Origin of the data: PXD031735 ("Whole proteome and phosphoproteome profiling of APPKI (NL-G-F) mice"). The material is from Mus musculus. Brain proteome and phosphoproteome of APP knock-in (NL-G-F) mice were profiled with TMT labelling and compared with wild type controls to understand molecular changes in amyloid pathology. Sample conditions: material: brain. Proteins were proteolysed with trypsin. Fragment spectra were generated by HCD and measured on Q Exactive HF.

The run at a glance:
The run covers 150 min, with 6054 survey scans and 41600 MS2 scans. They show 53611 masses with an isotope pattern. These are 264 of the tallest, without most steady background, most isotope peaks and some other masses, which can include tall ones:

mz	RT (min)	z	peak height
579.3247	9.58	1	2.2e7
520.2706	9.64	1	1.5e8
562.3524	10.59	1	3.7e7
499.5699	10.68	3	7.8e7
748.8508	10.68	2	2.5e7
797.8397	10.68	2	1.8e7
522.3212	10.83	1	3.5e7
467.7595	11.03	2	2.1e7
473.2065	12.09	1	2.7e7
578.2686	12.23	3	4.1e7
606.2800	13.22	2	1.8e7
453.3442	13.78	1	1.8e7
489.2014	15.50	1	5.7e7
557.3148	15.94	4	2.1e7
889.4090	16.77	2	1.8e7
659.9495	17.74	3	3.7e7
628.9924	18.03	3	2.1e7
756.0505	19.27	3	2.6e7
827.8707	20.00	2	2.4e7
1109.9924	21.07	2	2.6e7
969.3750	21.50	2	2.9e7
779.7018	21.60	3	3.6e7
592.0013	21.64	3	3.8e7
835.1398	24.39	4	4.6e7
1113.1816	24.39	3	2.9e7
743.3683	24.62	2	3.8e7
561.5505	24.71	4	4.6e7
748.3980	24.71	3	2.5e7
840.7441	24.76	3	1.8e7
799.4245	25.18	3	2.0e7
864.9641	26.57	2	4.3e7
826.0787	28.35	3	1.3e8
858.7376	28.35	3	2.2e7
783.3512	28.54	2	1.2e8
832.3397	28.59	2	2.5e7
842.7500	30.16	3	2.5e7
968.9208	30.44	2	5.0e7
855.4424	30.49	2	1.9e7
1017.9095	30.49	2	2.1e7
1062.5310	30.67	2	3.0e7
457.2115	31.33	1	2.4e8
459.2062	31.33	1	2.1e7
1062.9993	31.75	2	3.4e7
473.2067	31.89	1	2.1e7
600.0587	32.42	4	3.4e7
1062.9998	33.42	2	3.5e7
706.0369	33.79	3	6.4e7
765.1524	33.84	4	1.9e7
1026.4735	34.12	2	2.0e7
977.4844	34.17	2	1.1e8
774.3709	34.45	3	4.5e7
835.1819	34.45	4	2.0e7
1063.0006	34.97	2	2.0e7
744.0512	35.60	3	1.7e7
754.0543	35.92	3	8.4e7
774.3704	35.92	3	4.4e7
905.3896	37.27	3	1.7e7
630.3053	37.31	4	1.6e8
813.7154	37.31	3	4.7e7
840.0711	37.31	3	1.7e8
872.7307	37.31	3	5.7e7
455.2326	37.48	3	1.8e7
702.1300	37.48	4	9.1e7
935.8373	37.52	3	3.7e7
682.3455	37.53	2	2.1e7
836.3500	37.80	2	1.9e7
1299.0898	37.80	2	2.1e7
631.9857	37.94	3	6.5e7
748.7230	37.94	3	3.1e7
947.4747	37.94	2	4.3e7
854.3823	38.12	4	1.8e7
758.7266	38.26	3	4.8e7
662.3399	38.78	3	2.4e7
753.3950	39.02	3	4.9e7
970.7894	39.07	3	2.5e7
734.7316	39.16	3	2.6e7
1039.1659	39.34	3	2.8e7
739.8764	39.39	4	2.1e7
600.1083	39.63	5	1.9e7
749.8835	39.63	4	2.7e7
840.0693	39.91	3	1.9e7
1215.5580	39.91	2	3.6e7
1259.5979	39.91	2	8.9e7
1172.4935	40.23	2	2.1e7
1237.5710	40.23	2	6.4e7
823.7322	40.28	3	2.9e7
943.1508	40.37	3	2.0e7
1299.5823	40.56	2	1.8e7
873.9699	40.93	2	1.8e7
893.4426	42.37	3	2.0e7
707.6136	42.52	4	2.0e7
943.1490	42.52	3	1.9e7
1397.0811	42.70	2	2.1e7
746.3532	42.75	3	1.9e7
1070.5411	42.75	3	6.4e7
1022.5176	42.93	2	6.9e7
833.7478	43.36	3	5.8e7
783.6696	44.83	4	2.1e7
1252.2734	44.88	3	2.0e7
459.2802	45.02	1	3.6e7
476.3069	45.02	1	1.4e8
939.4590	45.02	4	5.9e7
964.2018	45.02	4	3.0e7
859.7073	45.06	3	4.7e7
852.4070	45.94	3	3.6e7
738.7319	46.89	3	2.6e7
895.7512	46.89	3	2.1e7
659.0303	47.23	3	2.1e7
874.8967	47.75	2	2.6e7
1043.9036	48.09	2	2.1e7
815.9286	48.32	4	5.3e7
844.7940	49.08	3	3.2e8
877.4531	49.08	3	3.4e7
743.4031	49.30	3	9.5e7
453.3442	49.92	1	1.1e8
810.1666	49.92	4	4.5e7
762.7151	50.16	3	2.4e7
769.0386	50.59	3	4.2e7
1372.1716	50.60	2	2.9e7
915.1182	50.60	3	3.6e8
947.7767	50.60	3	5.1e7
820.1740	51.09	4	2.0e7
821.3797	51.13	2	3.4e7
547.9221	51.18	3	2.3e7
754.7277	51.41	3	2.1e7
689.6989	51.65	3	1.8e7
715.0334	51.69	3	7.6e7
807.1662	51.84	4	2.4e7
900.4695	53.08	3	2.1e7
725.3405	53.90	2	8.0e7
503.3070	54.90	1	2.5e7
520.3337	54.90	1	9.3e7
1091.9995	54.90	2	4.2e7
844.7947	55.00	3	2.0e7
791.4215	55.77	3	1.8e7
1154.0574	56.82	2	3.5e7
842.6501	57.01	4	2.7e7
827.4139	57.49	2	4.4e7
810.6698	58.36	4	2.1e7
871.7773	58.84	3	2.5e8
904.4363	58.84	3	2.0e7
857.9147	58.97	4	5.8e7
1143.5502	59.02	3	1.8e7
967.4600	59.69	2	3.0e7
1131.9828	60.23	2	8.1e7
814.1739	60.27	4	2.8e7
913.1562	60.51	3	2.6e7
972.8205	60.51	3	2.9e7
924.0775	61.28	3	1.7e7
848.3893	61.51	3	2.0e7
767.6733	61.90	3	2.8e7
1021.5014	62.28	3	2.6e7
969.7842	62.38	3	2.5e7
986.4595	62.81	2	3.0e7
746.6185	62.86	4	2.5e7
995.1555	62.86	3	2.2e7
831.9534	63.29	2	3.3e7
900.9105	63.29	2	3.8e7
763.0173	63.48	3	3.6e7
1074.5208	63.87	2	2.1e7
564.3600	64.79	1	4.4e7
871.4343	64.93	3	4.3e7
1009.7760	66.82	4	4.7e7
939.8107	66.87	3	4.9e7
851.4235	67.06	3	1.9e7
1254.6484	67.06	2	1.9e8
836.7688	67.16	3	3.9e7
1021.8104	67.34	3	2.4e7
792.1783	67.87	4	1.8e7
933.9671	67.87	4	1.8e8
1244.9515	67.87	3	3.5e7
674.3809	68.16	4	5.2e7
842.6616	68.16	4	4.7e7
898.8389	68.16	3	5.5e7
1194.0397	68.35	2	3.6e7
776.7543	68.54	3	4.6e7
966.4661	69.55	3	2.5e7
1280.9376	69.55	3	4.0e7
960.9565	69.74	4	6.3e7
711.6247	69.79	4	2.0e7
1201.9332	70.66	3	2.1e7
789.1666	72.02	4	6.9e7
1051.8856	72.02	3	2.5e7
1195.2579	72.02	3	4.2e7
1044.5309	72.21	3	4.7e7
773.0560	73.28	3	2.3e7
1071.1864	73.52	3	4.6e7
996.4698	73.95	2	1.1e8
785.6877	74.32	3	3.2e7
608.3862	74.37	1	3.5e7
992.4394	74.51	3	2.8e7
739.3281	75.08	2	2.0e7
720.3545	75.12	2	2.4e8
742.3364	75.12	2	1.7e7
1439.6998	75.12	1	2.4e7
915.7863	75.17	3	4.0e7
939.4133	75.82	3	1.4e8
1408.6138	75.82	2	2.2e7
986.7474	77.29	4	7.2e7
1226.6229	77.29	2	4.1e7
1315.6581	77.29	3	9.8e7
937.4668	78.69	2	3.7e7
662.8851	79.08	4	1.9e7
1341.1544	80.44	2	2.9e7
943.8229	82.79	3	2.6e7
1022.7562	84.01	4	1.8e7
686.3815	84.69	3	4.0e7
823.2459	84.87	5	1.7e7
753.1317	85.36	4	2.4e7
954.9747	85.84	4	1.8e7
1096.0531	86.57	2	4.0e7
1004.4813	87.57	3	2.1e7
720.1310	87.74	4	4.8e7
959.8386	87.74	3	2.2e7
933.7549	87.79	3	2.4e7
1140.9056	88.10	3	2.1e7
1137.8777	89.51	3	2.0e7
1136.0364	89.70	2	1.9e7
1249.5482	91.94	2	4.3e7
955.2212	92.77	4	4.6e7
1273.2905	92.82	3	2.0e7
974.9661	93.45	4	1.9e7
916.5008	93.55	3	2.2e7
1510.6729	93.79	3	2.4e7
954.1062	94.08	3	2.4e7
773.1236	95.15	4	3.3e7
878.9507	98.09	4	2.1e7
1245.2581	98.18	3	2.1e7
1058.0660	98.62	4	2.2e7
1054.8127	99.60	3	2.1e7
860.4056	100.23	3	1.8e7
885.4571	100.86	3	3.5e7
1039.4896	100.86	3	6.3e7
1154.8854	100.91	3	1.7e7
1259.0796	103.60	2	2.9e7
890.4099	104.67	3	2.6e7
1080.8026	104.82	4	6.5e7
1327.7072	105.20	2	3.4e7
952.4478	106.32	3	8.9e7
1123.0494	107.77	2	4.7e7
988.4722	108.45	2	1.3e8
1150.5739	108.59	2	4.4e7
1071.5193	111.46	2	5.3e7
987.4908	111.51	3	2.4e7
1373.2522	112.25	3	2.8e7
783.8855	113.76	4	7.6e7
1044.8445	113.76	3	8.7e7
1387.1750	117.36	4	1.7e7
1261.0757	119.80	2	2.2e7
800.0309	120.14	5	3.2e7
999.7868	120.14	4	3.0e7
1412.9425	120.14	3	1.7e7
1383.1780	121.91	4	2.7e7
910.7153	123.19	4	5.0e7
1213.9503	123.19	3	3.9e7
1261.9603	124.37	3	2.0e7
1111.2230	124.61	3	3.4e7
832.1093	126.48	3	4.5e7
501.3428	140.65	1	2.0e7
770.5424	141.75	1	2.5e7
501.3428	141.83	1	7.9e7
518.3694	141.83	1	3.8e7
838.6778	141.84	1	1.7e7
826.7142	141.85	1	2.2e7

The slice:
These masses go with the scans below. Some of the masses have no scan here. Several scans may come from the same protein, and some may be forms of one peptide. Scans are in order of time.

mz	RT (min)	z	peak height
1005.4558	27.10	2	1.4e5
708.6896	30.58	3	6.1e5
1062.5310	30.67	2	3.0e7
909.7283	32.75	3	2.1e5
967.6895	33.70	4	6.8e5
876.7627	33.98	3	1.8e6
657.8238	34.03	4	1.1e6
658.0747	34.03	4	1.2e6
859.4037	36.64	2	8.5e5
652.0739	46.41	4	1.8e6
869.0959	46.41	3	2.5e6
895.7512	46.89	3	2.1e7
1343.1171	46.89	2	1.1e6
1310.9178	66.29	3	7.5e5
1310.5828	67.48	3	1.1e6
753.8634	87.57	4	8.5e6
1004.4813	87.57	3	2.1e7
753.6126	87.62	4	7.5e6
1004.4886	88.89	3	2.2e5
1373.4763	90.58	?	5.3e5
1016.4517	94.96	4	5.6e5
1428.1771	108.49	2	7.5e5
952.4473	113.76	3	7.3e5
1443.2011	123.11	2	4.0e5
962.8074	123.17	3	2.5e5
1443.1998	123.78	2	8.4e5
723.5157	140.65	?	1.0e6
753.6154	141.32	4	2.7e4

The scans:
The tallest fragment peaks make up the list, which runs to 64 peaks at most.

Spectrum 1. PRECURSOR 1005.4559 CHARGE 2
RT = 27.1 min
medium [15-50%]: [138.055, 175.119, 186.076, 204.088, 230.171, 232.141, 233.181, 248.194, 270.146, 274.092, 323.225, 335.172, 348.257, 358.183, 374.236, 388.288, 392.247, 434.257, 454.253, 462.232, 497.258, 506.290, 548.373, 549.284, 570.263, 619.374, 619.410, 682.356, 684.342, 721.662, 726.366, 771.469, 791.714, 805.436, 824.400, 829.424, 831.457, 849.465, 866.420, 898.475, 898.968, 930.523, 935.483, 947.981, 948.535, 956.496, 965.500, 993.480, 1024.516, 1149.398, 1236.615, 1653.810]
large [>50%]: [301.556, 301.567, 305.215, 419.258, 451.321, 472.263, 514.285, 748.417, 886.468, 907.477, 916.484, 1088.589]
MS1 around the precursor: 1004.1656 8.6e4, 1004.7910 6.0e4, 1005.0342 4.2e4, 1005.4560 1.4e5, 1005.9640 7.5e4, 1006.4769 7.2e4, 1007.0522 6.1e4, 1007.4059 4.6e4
Plausible peptides:
1. [TMTpro]-NSLETVGT[Phospho]PDS[Phospho]GRGR, probability 99%
What each peak is:
175.119	y1
232.141	y2
419.258	b1
506.290	b2
619.374	b3
748.417	b4
849.465	b5
948.535	b6
514.285	y5-H3PO4
726.366	y7-H3PO4
831.457	b5-H2O
930.523	b6-H2O
1088.589	b8-H3PO4
305.215	tag ion

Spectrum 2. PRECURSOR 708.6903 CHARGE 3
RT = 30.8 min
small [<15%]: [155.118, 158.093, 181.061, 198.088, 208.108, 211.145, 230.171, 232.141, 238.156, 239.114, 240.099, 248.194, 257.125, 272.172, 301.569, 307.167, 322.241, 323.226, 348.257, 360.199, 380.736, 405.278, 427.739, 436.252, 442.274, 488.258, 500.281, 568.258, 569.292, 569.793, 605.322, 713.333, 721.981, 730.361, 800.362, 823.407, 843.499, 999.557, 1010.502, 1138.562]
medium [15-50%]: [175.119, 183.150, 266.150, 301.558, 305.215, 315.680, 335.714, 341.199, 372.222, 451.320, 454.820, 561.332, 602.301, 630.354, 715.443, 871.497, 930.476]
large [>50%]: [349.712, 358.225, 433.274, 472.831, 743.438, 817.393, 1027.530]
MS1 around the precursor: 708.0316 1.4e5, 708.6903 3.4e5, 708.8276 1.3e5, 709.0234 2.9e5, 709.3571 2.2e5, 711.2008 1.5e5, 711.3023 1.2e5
Plausible peptides:
1. [TMTpro]-QQS[Phospho]LQQPLSQNQQGR, probability 99%
What each peak is:
175.119	y1
232.141	y2
360.199	y3
488.258	y4
602.301	y5
730.361	y6
817.393	y7
930.476	y8
1027.530	y9
433.274	b1
561.332	b2
158.093	y1-NH3
713.333	y6-NH3
800.362	y7-NH3
1010.502	y9-NH3
1138.562	y10-NH3
569.292	y10-H2O(2+)
630.354	b3-H3PO4
743.438	b4-H3PO4
823.407	b4-H2O
871.497	b5-H3PO4
999.557	b6-H3PO4
405.278	a1
183.150	int PL-CO
211.145	int PL
257.125	int QQ
305.215	tag ion
569.793	y10-H2O(2+) M+1

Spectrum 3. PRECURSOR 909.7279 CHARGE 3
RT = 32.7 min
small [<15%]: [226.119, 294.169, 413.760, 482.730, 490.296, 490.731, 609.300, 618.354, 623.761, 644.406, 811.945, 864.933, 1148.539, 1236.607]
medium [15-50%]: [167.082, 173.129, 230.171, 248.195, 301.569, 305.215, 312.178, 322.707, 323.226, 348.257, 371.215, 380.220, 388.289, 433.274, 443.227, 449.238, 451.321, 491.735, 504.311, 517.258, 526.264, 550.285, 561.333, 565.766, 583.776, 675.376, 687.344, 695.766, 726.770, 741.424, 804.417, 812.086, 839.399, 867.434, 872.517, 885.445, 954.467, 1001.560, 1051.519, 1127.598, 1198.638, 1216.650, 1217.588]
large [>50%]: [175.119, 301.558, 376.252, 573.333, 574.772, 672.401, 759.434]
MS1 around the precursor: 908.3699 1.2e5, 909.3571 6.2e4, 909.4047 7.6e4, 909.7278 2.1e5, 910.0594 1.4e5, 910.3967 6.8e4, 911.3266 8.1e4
Plausible peptides:
1. [TMTpro]-AQS[Phospho]VSLEGSAPS[Phospho]PS[Phospho]PTHTHHR, probability 95%
What each peak is:
175.119	y1
312.178	y2
449.238	y3
550.285	y4
687.344	y5
885.445	y7
443.227	y7(2+)
376.252	b1
504.311	b2
294.169	y2-H2O
867.434	y7-H2O
954.467	y8-H3PO4
1051.519	y9-H3PO4
526.264	y9-H3PO4(2+)
573.333	b3-H3PO4
672.401	b4-H3PO4
759.434	b5-H3PO4
839.399	b5-H2O
872.517	b6-H3PO4
1001.560	b7-H3PO4
1216.650	b10-H3PO4
348.257	a1
305.215	tag ion

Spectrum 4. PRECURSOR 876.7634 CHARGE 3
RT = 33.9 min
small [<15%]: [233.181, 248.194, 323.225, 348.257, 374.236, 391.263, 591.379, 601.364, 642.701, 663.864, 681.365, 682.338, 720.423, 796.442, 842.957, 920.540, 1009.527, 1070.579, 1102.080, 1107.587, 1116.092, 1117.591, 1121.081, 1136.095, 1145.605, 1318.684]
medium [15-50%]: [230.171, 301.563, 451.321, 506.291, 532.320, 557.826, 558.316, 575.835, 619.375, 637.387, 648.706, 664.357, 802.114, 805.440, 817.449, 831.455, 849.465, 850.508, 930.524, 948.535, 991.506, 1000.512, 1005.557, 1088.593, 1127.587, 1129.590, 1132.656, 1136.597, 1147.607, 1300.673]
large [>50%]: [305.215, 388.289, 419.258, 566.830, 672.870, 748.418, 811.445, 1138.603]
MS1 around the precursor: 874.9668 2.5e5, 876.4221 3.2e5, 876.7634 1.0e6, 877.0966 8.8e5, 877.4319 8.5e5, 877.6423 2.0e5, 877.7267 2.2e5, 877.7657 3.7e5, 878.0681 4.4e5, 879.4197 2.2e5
Against scan 1, this peptide measures about 618.37 Da heavier. Recurring here: that scan's b1, b2, b3, b4, b5 and b6. Moved by the same mass: that scan's y2 to 850.508 (y5 here).
Plausible peptides:
1. [TMTpro]-NSLETVGT[Phospho]PDS[Phospho]GRGRGEK[TMTpro], probability 99%
What each peak is:
451.321	y1
637.387	y3
850.508	y5
532.320	y7(2+)
419.258	b1
506.291	b2
619.375	b3
748.418	b4
849.465	b5
948.535	b6
1005.557	b7
1132.656	y8-H3PO4
566.830	y8-H3PO4(2+)
672.870	y10-H3PO4(2+)
601.364	b3-H2O
831.455	b5-H2O
930.524	b6-H2O
1088.593	b8-H3PO4
1300.673	b10-H3PO4
391.263	a1
591.379	a3
720.423	a4
920.540	a6
305.215	tag ion

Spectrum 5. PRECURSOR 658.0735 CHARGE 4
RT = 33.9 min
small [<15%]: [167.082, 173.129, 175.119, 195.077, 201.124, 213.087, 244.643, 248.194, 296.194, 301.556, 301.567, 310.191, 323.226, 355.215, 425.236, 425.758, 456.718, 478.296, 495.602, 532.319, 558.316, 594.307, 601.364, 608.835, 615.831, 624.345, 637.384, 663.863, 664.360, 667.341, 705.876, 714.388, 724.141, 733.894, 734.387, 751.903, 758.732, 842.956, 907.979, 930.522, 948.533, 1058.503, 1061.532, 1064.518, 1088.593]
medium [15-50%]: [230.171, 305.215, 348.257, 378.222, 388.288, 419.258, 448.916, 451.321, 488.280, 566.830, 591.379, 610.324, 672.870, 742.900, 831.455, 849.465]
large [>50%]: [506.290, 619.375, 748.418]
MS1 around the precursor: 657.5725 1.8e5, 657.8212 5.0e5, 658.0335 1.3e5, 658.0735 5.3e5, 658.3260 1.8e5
Plausible peptides:
1. [TMTpro]-NSLETVGT[Phospho]PDS[Phospho]GRGRGEK[TMTpro] isolated at M+1, probability 99%
What each peak is:
451.321	y1
637.384	y3
425.758	y5(2+)
532.319	y7(2+)
355.215	y7(3+)
419.258	b1
506.290	b2
619.375	b3
748.418	b4
849.465	b5
948.533	b6
310.191	y3-H2O(2+)
566.830	y8-H3PO4(2+)
624.345	y9-H3PO4(2+)
672.870	y10-H3PO4(2+)
488.280	b2-H2O
601.364	b3-H2O
831.455	b5-H2O
930.522	b6-H2O
1088.593	b8-H3PO4
478.296	a2
591.379	a3
173.129	int SL-CO
201.124	int SL
213.087	int PD
305.215	tag ion

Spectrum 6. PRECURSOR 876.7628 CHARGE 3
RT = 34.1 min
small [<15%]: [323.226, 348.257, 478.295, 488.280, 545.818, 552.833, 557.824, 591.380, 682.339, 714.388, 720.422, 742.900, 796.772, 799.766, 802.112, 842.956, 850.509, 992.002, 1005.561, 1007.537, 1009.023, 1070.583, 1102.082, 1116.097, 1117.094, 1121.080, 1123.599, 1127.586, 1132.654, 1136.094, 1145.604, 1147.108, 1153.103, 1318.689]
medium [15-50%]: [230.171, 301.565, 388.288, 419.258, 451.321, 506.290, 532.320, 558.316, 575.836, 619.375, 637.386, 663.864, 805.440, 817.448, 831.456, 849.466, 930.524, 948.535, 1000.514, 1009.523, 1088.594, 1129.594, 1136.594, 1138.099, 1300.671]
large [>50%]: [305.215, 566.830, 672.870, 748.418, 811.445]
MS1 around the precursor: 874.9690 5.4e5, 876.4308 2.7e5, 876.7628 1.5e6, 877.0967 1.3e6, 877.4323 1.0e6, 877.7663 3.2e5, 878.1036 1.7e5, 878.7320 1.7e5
The same precursor as scan 4 and at about the same time. Recurring here: scan 4's b4, b5, b6, b7, y1, y3, y5 and y7(2+).
Plausible peptides:
1. [TMTpro]-NSLETVGT[Phospho]PDS[Phospho]GRGRGEK[TMTpro], probability 99%
What each peak is:
451.321	y1
637.386	y3
850.509	y5
532.320	y7(2+)
419.258	b1
506.290	b2
619.375	b3
748.418	b4
849.466	b5
948.535	b6
1005.561	b7
1132.654	y8-H3PO4
566.830	y8-H3PO4(2+)
672.870	y10-H3PO4(2+)
488.280	b2-H2O
831.456	b5-H2O
930.524	b6-H2O
1088.594	b8-H3PO4
1300.671	b10-H3PO4
478.295	a2
591.380	a3
720.422	a4
305.215	tag ion

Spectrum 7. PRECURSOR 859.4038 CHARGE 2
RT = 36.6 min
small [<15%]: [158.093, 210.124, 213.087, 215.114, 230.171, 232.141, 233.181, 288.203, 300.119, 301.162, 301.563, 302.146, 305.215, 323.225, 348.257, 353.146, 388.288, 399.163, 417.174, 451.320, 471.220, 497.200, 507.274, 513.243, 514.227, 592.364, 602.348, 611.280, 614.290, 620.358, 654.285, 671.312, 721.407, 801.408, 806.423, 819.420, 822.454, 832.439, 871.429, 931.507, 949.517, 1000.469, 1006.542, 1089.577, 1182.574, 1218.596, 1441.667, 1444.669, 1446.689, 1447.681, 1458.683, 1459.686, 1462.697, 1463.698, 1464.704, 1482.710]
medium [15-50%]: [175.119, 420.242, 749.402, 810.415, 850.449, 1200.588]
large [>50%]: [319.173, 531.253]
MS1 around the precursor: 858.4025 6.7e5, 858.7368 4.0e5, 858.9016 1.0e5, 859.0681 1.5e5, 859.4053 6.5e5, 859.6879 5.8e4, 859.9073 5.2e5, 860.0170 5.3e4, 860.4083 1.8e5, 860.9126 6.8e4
Plausible peptides:
1. [TMTpro]-N[Deamidated]S[Phospho]LETVGTPDSGR, probability 65%
What each peak is:
175.119	y1
232.141	y2
319.173	y3
531.253	y5
420.242	b1
158.093	y1-NH3
215.114	y2-NH3
301.162	y3-H2O
302.146	y3-NH3
417.174	y4-NH3
513.243	y5-H2O
514.227	y5-NH3
614.290	y6-H2O
671.312	y7-H2O
871.429	y9-H2O
1000.469	y10-H2O
1200.588	y12-H3PO4
602.348	b3-H3PO4
832.439	b5-H3PO4
931.507	b6-H3PO4
1089.577	b8-H3PO4
810.415	parent-H3PO4(2+)
213.087	int PD
300.119	int PDS
305.215	tag ion

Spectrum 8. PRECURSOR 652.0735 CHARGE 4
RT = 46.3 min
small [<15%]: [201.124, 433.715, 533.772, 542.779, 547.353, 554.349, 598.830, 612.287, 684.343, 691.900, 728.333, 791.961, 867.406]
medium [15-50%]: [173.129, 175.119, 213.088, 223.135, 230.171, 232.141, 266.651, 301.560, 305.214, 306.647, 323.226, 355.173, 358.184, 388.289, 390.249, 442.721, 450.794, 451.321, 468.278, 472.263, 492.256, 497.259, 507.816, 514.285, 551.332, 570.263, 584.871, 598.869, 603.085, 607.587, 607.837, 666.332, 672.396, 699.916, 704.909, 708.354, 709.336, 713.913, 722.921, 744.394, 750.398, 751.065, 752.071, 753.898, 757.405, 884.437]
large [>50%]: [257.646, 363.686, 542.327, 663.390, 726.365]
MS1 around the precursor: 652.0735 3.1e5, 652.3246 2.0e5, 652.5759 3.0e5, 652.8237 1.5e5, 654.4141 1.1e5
Plausible peptides:
1. [TMTpro]-YK[TMTpro]NS[Phospho]LETVGTPDS[Phospho]GRGR, probability 95%
What each peak is:
175.119	y1
232.141	y2
223.135	y4(2+)
468.278	b1
450.794	b2(2+)
507.816	b3(2+)
514.285	y5-H3PO4
257.646	y5-H3PO4(2+)
726.365	y7-H3PO4
363.686	y7-H3PO4(2+)
884.437	y9-H3PO4
442.721	y9-H3PO4(2+)
492.256	y10-H3PO4(2+)
542.779	y11-H3PO4(2+)
542.327	b4-H3PO4(2+)
598.869	b5-H3PO4(2+)
663.390	b6-H3PO4(2+)
713.913	b7-H3PO4(2+)
753.898	b7-H2O(2+)
791.961	b9-H3PO4(2+)
173.129	int TV-CO
201.124	int TV
213.088	int PD
547.353	int K[TMTpro]N
305.214	tag ion

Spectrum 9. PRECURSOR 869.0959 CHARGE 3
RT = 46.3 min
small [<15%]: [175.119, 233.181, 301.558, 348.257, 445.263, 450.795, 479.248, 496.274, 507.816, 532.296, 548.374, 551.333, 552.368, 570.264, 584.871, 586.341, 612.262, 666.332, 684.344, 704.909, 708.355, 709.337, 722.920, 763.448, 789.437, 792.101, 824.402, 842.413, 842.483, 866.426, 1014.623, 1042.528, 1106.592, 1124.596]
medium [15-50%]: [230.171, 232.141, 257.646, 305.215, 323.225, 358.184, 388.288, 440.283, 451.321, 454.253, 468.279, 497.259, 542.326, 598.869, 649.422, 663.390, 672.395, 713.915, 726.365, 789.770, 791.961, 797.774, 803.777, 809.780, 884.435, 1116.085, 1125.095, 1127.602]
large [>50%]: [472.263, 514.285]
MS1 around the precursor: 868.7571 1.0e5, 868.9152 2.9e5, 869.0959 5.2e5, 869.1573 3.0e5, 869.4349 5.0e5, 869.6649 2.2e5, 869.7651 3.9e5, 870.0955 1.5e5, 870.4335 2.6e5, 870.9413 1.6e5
Plausible peptides:
1. [TMTpro]-YK[TMTpro]NSLET[Phospho]VGTPDS[Phospho]GRGR, probability 45%
2. [TMTpro]-YK[TMTpro]NS[Phospho]LETVGTPDS[Phospho]GRGR, probability 40%
3. [TMTpro]-YK[TMTpro]NSLETVGT[Phospho]PDS[Phospho]GRGR, probability 15%
What each peak is (top candidate):
175.119	y1
232.141	y2
445.263	y4
612.262	y5
468.279	b1
450.795	b2(2+)
1014.623	b3
507.816	b3(2+)
551.333	b4(2+)
672.395	b6(2+)
514.285	y5-H3PO4
257.646	y5-H3PO4(2+)
726.365	y7-H3PO4
884.435	y9-H3PO4
542.326	b4-H2O(2+)
598.869	b5-H2O(2+)
663.390	b6-H2O(2+)
713.915	b7-H3PO4(2+)
763.448	b8-H3PO4(2+)
791.961	b9-H3PO4(2+)
842.483	b10-H3PO4(2+)
440.283	a1
305.215	tag ion

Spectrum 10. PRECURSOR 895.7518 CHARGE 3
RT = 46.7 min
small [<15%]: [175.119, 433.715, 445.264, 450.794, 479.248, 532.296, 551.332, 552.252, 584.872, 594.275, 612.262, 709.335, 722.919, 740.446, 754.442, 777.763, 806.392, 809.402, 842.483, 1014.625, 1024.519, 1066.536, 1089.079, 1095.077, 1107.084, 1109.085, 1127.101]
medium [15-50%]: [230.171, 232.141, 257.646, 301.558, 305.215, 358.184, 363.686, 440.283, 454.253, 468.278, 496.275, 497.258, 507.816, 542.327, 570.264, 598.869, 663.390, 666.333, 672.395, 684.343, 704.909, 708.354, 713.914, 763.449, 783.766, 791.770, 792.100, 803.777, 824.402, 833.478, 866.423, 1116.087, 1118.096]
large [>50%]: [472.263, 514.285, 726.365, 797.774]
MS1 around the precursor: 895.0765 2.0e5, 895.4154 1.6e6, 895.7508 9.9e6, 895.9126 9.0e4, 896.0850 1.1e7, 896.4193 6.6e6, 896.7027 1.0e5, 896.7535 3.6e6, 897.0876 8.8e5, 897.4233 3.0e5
Compared with scan 8, this peptide measures about 79.97 Da heavier. Shared peaks include that scan's b1, b2(2+), b3(2+), y1 and y2.
Plausible peptides:
1. [TMTpro]-YK[TMTpro]NSLET[Phospho]VGT[Phospho]PDS[Phospho]GRGR, probability 65%
2. [TMTpro]-YK[TMTpro]NS[Phospho]LETVGT[Phospho]PDS[Phospho]GRGR, probability 30%
What each peak is (top candidate):
175.119	y1
232.141	y2
445.264	y4
612.262	y5
468.278	b1
450.794	b2(2+)
1014.625	b3
507.816	b3(2+)
551.332	b4(2+)
672.395	b6(2+)
514.285	y5-H3PO4
257.646	y5-H3PO4(2+)
726.365	y7-H3PO4
363.686	y7-H3PO4(2+)
542.327	b4-H2O(2+)
598.869	b5-H2O(2+)
663.390	b6-H2O(2+)
713.914	b7-H3PO4(2+)
763.449	b8-H3PO4(2+)
440.283	a1
305.215	tag ion

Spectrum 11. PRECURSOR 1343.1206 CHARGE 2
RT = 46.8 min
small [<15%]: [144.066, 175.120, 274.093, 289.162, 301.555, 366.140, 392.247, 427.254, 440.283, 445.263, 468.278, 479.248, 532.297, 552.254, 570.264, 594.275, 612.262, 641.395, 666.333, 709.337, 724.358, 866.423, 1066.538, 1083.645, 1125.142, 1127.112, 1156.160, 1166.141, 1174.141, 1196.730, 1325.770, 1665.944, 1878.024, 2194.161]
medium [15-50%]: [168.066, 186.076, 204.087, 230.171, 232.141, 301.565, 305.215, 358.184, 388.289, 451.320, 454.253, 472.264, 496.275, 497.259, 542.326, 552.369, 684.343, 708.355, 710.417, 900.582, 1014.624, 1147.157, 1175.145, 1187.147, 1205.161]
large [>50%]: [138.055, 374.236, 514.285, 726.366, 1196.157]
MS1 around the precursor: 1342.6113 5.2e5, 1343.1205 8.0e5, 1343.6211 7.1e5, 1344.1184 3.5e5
Compared with scan 8, this peptide measures about 79.96 Da heavier. Recurring here: that scan's b1, y1 and y2.
Plausible peptides:
1. [TMTpro]-YK[TMTpro]NS[Phospho]LETVGT[Phospho]PDS[Phospho]GRGR, probability 80%
2. [TMTpro]-YK[TMTpro]NSLET[Phospho]VGT[Phospho]PDS[Phospho]GRGR, probability 15%
3. [TMTpro]-YK[TMTpro]NS[Phospho]LET[Phospho]VGTPDS[Phospho]GRGR, probability 5%
What each peak is (top candidate):
175.120	y1
232.141	y2
445.263	y4
612.262	y5
468.278	b1
900.582	b2
1014.624	b3
427.254	y4-H2O
514.285	y5-H3PO4
726.366	y7-H3PO4
1083.645	b4-H3PO4
1196.730	b5-H3PO4
1325.770	b6-H3PO4
440.283	a1
305.215	tag ion

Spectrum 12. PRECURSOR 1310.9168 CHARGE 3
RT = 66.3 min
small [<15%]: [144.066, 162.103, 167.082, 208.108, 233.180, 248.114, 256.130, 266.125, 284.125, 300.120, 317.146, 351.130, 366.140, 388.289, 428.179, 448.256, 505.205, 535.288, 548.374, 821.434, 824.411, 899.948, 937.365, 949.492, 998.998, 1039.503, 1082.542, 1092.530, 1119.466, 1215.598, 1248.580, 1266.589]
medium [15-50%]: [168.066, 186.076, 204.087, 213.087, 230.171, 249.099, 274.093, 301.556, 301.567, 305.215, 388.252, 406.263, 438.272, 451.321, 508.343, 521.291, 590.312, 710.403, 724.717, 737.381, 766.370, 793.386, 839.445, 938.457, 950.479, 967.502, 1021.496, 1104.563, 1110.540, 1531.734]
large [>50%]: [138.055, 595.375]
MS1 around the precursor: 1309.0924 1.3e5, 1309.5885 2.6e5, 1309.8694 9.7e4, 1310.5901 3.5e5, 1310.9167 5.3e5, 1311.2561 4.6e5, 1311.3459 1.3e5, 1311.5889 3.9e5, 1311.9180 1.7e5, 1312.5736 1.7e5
Plausible peptides:
1. [TMTpro]-TDS[Phospho]FSNTASS[Phospho]PDATSPTGPLPSDQHQEDSGK[TMTpro] isolated at M+1, probability 25%
2. [TMTpro]-TDS[Phospho]FSNTASSPDATS[Phospho]PTGPLPSDQHQEDSGK[TMTpro] isolated at M+1, probability 25%
3. [TMTpro]-TDSFS[Phospho]NTASS[Phospho]PDATSPTGPLPSDQHQEDSGK[TMTpro] isolated at M+1, probability 15%
4. [TMTpro]-TDSFS[Phospho]NTASSPDATS[Phospho]PTGPLPSDQHQEDSGK[TMTpro] isolated at M+1, probability 15%
What each peak is (top candidate):
451.321	y1
508.343	y2
595.375	y3
710.403	y4
839.445	y5
967.502	y6
1104.563	y7
1531.734	y11
766.370	y11(2+)
899.948	y14(2+)
950.479	y15(2+)
998.998	y16(2+)
406.263	b1
521.291	b2
821.434	y5-H2O
949.492	y6-H2O
1215.598	y8-NH3
590.312	b3-H3PO4
737.381	b4-H3PO4
824.411	b5-H3PO4
938.457	b6-H3PO4
1039.503	b7-H3PO4
1119.466	b7-H2O
1110.540	b8-H3PO4
213.087	int PD
256.130	int PTG
266.125	int QH
284.125	int PDA
300.120	int PSD
428.179	int PSDQ
305.215	tag ion

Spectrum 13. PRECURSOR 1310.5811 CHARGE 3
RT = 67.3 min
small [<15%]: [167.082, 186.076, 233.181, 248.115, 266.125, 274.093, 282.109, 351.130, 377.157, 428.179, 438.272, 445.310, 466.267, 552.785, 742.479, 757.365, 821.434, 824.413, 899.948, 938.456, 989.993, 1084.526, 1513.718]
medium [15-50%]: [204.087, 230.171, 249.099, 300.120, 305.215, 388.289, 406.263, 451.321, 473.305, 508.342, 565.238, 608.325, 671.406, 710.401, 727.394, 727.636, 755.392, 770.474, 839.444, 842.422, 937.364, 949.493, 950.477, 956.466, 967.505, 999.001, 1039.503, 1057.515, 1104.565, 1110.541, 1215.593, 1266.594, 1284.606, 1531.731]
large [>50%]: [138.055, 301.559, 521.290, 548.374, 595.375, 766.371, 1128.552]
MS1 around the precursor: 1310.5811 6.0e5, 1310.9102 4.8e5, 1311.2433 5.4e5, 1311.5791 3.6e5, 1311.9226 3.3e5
Plausible peptides:
1. [TMTpro]-TDSFSNTASS[Phospho]PDATS[Phospho]PTGPLPSDQHQEDSGK[TMTpro], probability 55%
2. [TMTpro]-TDSFSNTAS[Phospho]SPDATS[Phospho]PTGPLPSDQHQEDSGK[TMTpro], probability 10%
3. [TMTpro]-TDSFSNTASS[Phospho]PDAT[Phospho]SPTGPLPSDQHQEDSGK[TMTpro], probability 10%
4. [TMTpro]-TDSFSNTASSPDAT[Phospho]S[Phospho]PTGPLPSDQHQEDSGK[TMTpro], probability 5%
What each peak is (top candidate):
451.321	y1
508.342	y2
595.375	y3
710.401	y4
839.444	y5
967.505	y6
1104.565	y7
552.785	y7(2+)
1531.731	y11
766.371	y11(2+)
899.948	y14(2+)
950.477	y15(2+)
999.001	y16(2+)
406.263	b1
521.290	b2
608.325	b3
755.392	b4
842.422	b5
956.466	b6
1057.515	b7
1128.552	b8
1215.593	b9
821.434	y5-H2O
949.493	y6-H2O
1513.718	y11-H2O
757.365	y11-H2O(2+)
989.993	y16-H2O(2+)
824.413	b5-H2O
938.456	b6-H2O
1039.503	b7-H2O
1110.541	b8-H2O
1284.606	b10-H3PO4
727.394	a4
266.125	int QH
282.109	int PSD-H2O
300.120	int PSD
428.179	int PSDQ
466.267	int PTGPL
565.238	int PSDQH
305.215	tag ion

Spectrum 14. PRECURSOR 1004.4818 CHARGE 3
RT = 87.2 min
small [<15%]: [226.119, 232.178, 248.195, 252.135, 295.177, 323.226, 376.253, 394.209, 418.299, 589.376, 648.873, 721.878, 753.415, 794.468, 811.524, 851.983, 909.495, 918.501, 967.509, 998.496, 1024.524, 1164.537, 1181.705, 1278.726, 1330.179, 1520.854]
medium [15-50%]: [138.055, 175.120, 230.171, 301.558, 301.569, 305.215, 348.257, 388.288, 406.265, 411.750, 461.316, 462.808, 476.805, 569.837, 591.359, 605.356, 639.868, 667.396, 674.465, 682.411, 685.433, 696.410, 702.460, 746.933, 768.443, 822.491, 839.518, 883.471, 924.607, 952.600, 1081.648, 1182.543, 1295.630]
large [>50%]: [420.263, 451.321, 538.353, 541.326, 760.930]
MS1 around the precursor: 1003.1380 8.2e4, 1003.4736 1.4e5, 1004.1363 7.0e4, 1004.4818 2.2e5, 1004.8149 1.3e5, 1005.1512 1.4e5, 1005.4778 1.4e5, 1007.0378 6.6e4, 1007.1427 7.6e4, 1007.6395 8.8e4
Plausible peptides:
1. [TMTpro]-RQLHIEGAS[Phospho]LELS[Phospho]DDDTESK[TMTpro], probability 99%
What each peak is:
451.321	y1
538.353	y2
667.396	y3
768.443	y4
883.471	y5
998.496	y6
461.316	b1
589.376	b2
702.460	b3
839.518	b4
420.263	b4(2+)
952.600	b5
476.805	b5(2+)
1081.648	b6
541.326	b6(2+)
569.837	b7(2+)
605.356	b8(2+)
1182.543	y8-H3PO4
1295.630	y9-H3PO4
685.433	b3-NH3
822.491	b4-NH3
411.750	b4-NH3(2+)
1278.726	b9-H3PO4
639.868	b9-H3PO4(2+)
696.410	b10-H3PO4(2+)
1520.854	b11-H3PO4
760.930	b11-H3PO4(2+)
674.465	a3
811.524	a4
924.607	a5
305.215	tag ion

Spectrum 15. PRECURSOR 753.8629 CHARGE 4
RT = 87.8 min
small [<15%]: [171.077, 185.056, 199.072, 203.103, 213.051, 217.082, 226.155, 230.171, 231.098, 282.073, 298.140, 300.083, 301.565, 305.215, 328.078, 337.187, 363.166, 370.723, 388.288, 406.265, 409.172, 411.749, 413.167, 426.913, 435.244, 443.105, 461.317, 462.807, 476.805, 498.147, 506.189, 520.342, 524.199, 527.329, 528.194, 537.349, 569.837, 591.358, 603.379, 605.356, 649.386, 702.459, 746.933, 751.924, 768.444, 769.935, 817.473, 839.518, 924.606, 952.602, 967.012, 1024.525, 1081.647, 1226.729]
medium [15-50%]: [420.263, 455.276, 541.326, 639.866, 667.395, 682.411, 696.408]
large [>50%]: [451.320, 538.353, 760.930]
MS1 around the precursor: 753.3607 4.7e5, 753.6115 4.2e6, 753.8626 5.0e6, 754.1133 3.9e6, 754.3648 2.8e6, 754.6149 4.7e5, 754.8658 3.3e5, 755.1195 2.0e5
Plausible peptides:
1. [TMTpro]-RQLHIEGAS[Phospho]LELS[Phospho]DDDTESK[TMTpro] isolated at M+1, probability 95%
What each peak is:
451.320	y1
538.353	y2
667.395	y3
768.444	y4
461.317	b1
702.459	b3
839.518	b4
420.263	b4(2+)
952.602	b5
476.805	b5(2+)
1081.647	b6
541.326	b6(2+)
569.837	b7(2+)
605.356	b8(2+)
520.342	y2-H2O
649.386	y3-H2O
411.749	b4-NH3(2+)
639.866	b9-H3PO4(2+)
696.408	b10-H3PO4(2+)
760.930	b11-H3PO4(2+)
817.473	b12-H3PO4(2+)
924.606	a5
199.072	int DT-H2O
203.103	int TE-CO
217.082	int DT
231.098	int TE
305.215	tag ion

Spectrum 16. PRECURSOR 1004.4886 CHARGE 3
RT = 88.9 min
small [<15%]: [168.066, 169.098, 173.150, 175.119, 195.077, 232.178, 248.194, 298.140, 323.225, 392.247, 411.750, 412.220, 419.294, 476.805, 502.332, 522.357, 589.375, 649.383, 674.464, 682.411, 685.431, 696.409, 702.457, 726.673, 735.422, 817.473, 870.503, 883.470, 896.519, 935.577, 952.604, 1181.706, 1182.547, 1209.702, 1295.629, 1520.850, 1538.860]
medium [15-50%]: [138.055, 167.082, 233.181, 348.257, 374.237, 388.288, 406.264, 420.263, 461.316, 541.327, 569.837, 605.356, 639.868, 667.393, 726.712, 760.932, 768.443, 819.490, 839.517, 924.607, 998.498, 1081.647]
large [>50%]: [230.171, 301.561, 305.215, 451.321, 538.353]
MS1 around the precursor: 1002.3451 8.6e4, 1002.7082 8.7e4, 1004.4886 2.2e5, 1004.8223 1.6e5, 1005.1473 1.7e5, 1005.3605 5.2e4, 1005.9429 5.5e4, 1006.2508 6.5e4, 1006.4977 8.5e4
Same precursor as scan 14, but 2 min later. The peaks in common include scan 14's b7(2+), b8(2+), y1, y2, y3, y4, y5 and y6.
Plausible peptides:
1. [TMTpro]-RQLHIEGAS[Phospho]LELS[Phospho]DDDTESK[TMTpro], probability 90%
What each peak is:
451.321	y1
538.353	y2
667.393	y3
768.443	y4
883.470	y5
998.498	y6
461.316	b1
589.375	b2
702.457	b3
839.517	b4
420.263	b4(2+)
952.604	b5
476.805	b5(2+)
1081.647	b6
541.327	b6(2+)
569.837	b7(2+)
1209.702	b8
605.356	b8(2+)
649.383	y3-H2O
1182.547	y8-H3PO4
1295.629	y9-H3PO4
685.431	b3-NH3
411.750	b4-NH3(2+)
935.577	b5-NH3
639.868	b9-H3PO4(2+)
696.409	b10-H3PO4(2+)
1520.850	b11-H3PO4
760.932	b11-H3PO4(2+)
817.473	b12-H3PO4(2+)
674.464	a3
924.607	a5
1181.706	a8
305.215	tag ion

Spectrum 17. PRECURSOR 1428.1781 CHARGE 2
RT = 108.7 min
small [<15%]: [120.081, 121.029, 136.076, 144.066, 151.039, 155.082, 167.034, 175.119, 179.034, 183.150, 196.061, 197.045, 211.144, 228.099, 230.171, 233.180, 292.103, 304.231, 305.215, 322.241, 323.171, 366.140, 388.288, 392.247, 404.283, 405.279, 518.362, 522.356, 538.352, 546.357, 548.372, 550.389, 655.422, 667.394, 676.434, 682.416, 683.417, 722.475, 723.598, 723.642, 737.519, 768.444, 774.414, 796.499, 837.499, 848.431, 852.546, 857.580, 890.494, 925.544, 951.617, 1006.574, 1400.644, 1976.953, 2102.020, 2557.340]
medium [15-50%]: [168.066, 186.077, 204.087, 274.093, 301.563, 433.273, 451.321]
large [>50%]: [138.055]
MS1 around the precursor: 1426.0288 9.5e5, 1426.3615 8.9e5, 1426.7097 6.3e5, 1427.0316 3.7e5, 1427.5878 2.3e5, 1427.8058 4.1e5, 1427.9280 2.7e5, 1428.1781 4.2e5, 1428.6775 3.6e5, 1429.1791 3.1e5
Against scan 14, the neutral mass is about 156.08 Da lighter. Recurring here: that scan's y1, y2, y3 and y4. Shifted by that mass: that scan's b5 to 796.499 (b4 here).
Plausible peptides:
1. [TMTpro]-QLHIEGAS[Phospho]LELS[Phospho]DDDTESK[TMTpro], probability 85%
What each peak is:
451.321	y1
538.352	y2
667.394	y3
768.444	y4
433.273	b1
546.357	b2
683.417	b3
796.499	b4
925.544	b5
405.279	a1
518.362	a2
655.422	a3
305.215	tag ion

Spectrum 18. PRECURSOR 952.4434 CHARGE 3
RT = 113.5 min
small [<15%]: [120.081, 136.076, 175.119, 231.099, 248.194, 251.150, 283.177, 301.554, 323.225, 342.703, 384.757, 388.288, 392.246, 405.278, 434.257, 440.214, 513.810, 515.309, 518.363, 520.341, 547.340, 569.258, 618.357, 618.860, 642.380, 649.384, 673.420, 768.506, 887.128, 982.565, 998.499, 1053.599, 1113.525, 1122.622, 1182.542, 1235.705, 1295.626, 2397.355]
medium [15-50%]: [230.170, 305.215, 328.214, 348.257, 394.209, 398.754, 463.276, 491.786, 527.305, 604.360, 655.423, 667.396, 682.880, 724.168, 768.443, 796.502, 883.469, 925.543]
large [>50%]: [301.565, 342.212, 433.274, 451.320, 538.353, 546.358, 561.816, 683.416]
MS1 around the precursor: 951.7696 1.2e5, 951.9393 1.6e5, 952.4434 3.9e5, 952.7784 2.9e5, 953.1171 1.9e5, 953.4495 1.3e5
The same neutral mass as scan 17, in a different charge state, but 5 min later. The peaks in common include that scan's b2, b3, b4, b5, y1, y2, y3 and y4.
Plausible peptides:
1. [TMTpro]-QLHIEGAS[Phospho]LELS[Phospho]DDDTESK[TMTpro], probability 90%
What each peak is:
451.320	y1
538.353	y2
667.396	y3
768.443	y4
883.469	y5
998.499	y6
1113.525	y7
433.274	b1
546.358	b2
683.416	b3
342.212	b3(2+)
796.502	b4
398.754	b4(2+)
925.543	b5
463.276	b5(2+)
982.565	b6
491.786	b6(2+)
1053.599	b7
527.305	b7(2+)
520.341	y2-H2O
649.384	y3-H2O
1182.542	y8-H3PO4
1295.626	y9-H3PO4
1122.622	b8-H3PO4
561.816	b8-H3PO4(2+)
1235.705	b9-H3PO4
618.357	b9-H3PO4(2+)
682.880	b10-H3PO4(2+)
405.278	a1
518.363	a2
655.423	a3
768.506	a4
231.099	int TE
251.150	int LH
305.215	tag ion
618.860	b9-H3PO4(2+) M+1

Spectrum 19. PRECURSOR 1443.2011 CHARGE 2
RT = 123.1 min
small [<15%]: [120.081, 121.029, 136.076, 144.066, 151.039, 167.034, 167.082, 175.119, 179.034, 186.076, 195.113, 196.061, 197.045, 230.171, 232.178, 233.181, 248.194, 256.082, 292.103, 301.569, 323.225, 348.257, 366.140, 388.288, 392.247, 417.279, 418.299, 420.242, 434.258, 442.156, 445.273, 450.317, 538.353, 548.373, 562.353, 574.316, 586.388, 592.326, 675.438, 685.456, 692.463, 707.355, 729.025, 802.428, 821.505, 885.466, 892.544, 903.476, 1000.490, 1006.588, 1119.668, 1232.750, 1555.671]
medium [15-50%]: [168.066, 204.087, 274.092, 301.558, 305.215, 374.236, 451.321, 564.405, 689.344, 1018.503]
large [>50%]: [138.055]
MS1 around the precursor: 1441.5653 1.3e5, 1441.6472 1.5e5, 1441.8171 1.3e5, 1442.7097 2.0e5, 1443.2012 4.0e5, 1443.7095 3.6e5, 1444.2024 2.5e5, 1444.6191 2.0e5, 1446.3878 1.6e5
Plausible peptides:
1. [TMTpro]-S[Phospho]AEDLTDGSYDDILNAEQLK[TMTpro], probability 98%
What each peak is:
451.321	y1
564.405	y2
692.463	y3
821.505	y4
892.544	y5
1006.588	y6
1119.668	y7
1232.750	y8
885.466	y13(2+)
675.438	y3-NH3
445.273	b2-H3PO4
574.316	b3-H3PO4
689.344	b4-H3PO4
802.428	b5-H3PO4
903.476	b6-H3PO4
1018.503	b7-H3PO4
1555.671	b12-H3PO4
136.076	Imm-Y
305.215	tag ion

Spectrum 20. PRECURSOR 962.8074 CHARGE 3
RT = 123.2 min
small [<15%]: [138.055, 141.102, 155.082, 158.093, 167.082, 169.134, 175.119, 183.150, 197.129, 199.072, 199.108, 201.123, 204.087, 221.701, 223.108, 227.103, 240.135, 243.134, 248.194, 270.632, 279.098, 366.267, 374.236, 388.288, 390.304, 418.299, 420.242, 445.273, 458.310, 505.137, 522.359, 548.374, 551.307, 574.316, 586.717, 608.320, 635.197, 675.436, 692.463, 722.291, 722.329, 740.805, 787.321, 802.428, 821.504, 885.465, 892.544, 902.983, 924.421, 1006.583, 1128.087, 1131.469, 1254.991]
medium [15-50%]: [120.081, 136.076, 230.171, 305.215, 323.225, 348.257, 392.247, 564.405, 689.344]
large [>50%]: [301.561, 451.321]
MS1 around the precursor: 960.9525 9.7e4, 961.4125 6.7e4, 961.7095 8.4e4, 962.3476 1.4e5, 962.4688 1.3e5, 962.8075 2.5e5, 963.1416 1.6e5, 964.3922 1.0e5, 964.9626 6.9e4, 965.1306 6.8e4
Plausible peptides:
1. [TMTpro]-S[Phospho]AEDLTDGSYDDILNAEQLK[TMTpro] isolated at M+1, probability 98%
What each peak is:
451.321	y1
564.405	y2
692.463	y3
821.504	y4
892.544	y5
1006.583	y6
885.465	y13(2+)
787.321	b4
675.436	y3-NH3
445.273	b2-H3PO4
574.316	b3-H3PO4
689.344	b4-H3PO4
802.428	b5-H3PO4
136.076	Imm-Y
305.215	tag ion

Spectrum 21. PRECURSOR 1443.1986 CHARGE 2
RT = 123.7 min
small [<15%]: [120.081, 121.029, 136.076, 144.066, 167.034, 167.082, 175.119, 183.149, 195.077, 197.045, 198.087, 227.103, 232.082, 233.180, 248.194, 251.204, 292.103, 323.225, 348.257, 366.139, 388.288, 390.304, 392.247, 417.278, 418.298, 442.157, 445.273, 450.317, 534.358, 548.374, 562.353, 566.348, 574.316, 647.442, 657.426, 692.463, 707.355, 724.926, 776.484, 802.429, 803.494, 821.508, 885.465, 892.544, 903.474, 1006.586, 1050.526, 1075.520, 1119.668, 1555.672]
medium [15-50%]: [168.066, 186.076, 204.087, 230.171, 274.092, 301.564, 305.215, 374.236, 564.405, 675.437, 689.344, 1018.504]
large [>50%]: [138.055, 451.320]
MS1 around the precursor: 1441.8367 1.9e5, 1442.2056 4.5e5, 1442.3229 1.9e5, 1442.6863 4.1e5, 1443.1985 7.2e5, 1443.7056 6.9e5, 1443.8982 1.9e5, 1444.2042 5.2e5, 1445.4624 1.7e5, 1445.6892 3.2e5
The same precursor as scan 19. The peaks in common include that scan's y1, y2, y3, y4, y5, y6, y7 and y13(2+).
Plausible peptides:
1. [TMTpro]-S[Phospho]AEDLTDGSYDDILNAEQLK[TMTpro], probability 99%
What each peak is:
451.320	y1
564.405	y2
692.463	y3
821.508	y4
892.544	y5
1006.586	y6
1119.668	y7
885.465	y13(2+)
675.437	y3-NH3
803.494	y4-H2O
445.273	b2-H3PO4
574.316	b3-H3PO4
689.344	b4-H3PO4
802.429	b5-H3PO4
903.474	b6-H3PO4
1018.504	b7-H3PO4
1075.520	b8-H3PO4
1555.672	b12-H3PO4
136.076	Imm-Y
305.215	tag ion

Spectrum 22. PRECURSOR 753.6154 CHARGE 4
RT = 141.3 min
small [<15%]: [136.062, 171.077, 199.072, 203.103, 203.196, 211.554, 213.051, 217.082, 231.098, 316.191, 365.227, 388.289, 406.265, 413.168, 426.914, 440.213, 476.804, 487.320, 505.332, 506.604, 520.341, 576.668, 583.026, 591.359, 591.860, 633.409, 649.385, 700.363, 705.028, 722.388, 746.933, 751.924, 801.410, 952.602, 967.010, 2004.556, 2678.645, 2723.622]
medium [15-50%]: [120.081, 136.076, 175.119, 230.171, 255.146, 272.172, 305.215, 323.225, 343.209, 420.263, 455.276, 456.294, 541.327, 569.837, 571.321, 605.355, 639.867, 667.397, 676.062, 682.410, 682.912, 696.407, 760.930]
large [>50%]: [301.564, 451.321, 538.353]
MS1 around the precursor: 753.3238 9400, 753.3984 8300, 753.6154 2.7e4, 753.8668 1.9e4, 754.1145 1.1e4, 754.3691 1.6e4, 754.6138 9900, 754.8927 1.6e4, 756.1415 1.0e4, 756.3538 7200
Same neutral mass as scan 14, at another charge, but 54 min later. Recurring here: scan 14's b5, b5(2+), b6(2+), b7(2+), b8(2+), y1, y2 and y3.
Plausible peptides:
1. [TMTpro]-RQLHIEGAS[Phospho]LELS[Phospho]DDDTESK[TMTpro], probability 80%
2. [TMTpro]-RQLHIEGAS[Phospho]LELSDDDT[Phospho]ESK[TMTpro], probability 20%
What each peak is (top candidate):
451.321	y1
538.353	y2
667.397	y3
420.263	b4(2+)
952.602	b5
476.804	b5(2+)
541.327	b6(2+)
569.837	b7(2+)
605.355	b8(2+)
520.341	y2-H2O
649.385	y3-H2O
639.867	b9-H3PO4(2+)
696.407	b10-H3PO4(2+)
760.930	b11-H3PO4(2+)
801.410	b11-NH3(2+)
199.072	int DT-H2O
203.103	int TE-CO
217.082	int DT
231.098	int TE
305.215	tag ion

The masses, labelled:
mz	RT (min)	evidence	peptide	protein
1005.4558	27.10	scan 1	[TMTpro]-NSLETVGT[Phospho]PDS[Phospho]GRGR	Syt7 (or a close relative)
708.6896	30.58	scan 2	[TMTpro]-QQS[Phospho]LQQPLSQNQQGR	Syt7 (or a close relative)
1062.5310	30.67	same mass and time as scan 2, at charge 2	[TMTpro]-QQS[Phospho]LQQPLSQNQQGR	Syt7 (or a close relative)
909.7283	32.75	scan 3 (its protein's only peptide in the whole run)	[TMTpro]-AQS[Phospho]VSLEGSAPS[Phospho]PS[Phospho]PTHTHHR	Rasgrp2 (rests on one peptide)
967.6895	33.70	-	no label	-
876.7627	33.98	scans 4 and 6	[TMTpro]-NSLETVGT[Phospho]PDS[Phospho]GRGRGEK[TMTpro]	Syt7 (or a close relative)
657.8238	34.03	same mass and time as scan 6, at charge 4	[TMTpro]-NSLETVGT[Phospho]PDS[Phospho]GRGRGEK[TMTpro]	Syt7 (or a close relative)
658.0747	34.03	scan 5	[TMTpro]-NSLETVGT[Phospho]PDS[Phospho]GRGRGEK[TMTpro] isolated at M+1	Syt7 (or a close relative)
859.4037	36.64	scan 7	[TMTpro]-N[Deamidated]S[Phospho]LETVGTPDSGR (uncertain)	Syt7 (or a close relative), if the peptide is right
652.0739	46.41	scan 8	[TMTpro]-YK[TMTpro]NS[Phospho]LETVGTPDS[Phospho]GRGR	Syt7 (or a close relative)
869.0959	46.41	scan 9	[TMTpro]-YK[TMTpro]NSLET[Phospho]VGTPDS[Phospho]GRGR (site uncertain)	Syt7 (or a close relative)
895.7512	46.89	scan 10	[TMTpro]-YK[TMTpro]NSLET[Phospho]VGT[Phospho]PDS[Phospho]GRGR (site uncertain)	Syt7 (or a close relative)
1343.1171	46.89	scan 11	[TMTpro]-YK[TMTpro]NS[Phospho]LETVGT[Phospho]PDS[Phospho]GRGR (site uncertain)	Syt7 (or a close relative)
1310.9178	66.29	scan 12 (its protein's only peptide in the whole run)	[TMTpro]-TDS[Phospho]FSNTASS[Phospho]PDATSPTGPLPSDQHQEDSGK[TMTpro] isolated at M+1 (only a guess)	Arhgap25, if the peptide is right (rests on one peptide)
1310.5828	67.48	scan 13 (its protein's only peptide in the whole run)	[TMTpro]-TDSFSNTASS[Phospho]PDATS[Phospho]PTGPLPSDQHQEDSGK[TMTpro] (uncertain)	Arhgap25, if the peptide is right (rests on one peptide)
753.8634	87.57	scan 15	[TMTpro]-RQLHIEGAS[Phospho]LELS[Phospho]DDDTESK[TMTpro] isolated at M+1	Myh10
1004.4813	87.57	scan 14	[TMTpro]-RQLHIEGAS[Phospho]LELS[Phospho]DDDTESK[TMTpro]	Myh10
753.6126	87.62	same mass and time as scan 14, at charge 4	[TMTpro]-RQLHIEGAS[Phospho]LELS[Phospho]DDDTESK[TMTpro]	Myh10
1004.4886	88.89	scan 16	[TMTpro]-RQLHIEGAS[Phospho]LELS[Phospho]DDDTESK[TMTpro]	Myh10
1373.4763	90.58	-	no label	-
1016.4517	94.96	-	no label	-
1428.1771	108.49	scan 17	[TMTpro]-QLHIEGAS[Phospho]LELS[Phospho]DDDTESK[TMTpro]	Myh10
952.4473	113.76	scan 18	[TMTpro]-QLHIEGAS[Phospho]LELS[Phospho]DDDTESK[TMTpro]	Myh10
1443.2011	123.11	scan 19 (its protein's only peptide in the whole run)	[TMTpro]-S[Phospho]AEDLTDGSYDDILNAEQLK[TMTpro]	Armc10 (rests on one peptide)
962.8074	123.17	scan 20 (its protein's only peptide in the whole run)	[TMTpro]-S[Phospho]AEDLTDGSYDDILNAEQLK[TMTpro] isolated at M+1	Armc10 (rests on one peptide)
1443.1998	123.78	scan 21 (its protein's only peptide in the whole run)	[TMTpro]-S[Phospho]AEDLTDGSYDDILNAEQLK[TMTpro]	Armc10 (rests on one peptide)
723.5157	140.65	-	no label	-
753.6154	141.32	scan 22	[TMTpro]-RQLHIEGAS[Phospho]LELS[Phospho]DDDTESK[TMTpro] (site uncertain)	Myh10

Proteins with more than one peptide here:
- Scans 1, 2, 4, 5, 6, 8, 9, 10 and 11: 4 peptides of Isoform 4 of Synaptotagmin-7 (Syt7, Q9R0N7-4). These scans cover residues 49-68 and 105-119 of its 567 residues. Each could also come from a close relative. Scan 7 may belong here too.
- Scans 14, 15, 16, 17, 18 and 22: 2 peptides of Myosin-10 (Myh10, Q61879). These scans cover residues 1944-1963 of its 1976 residues.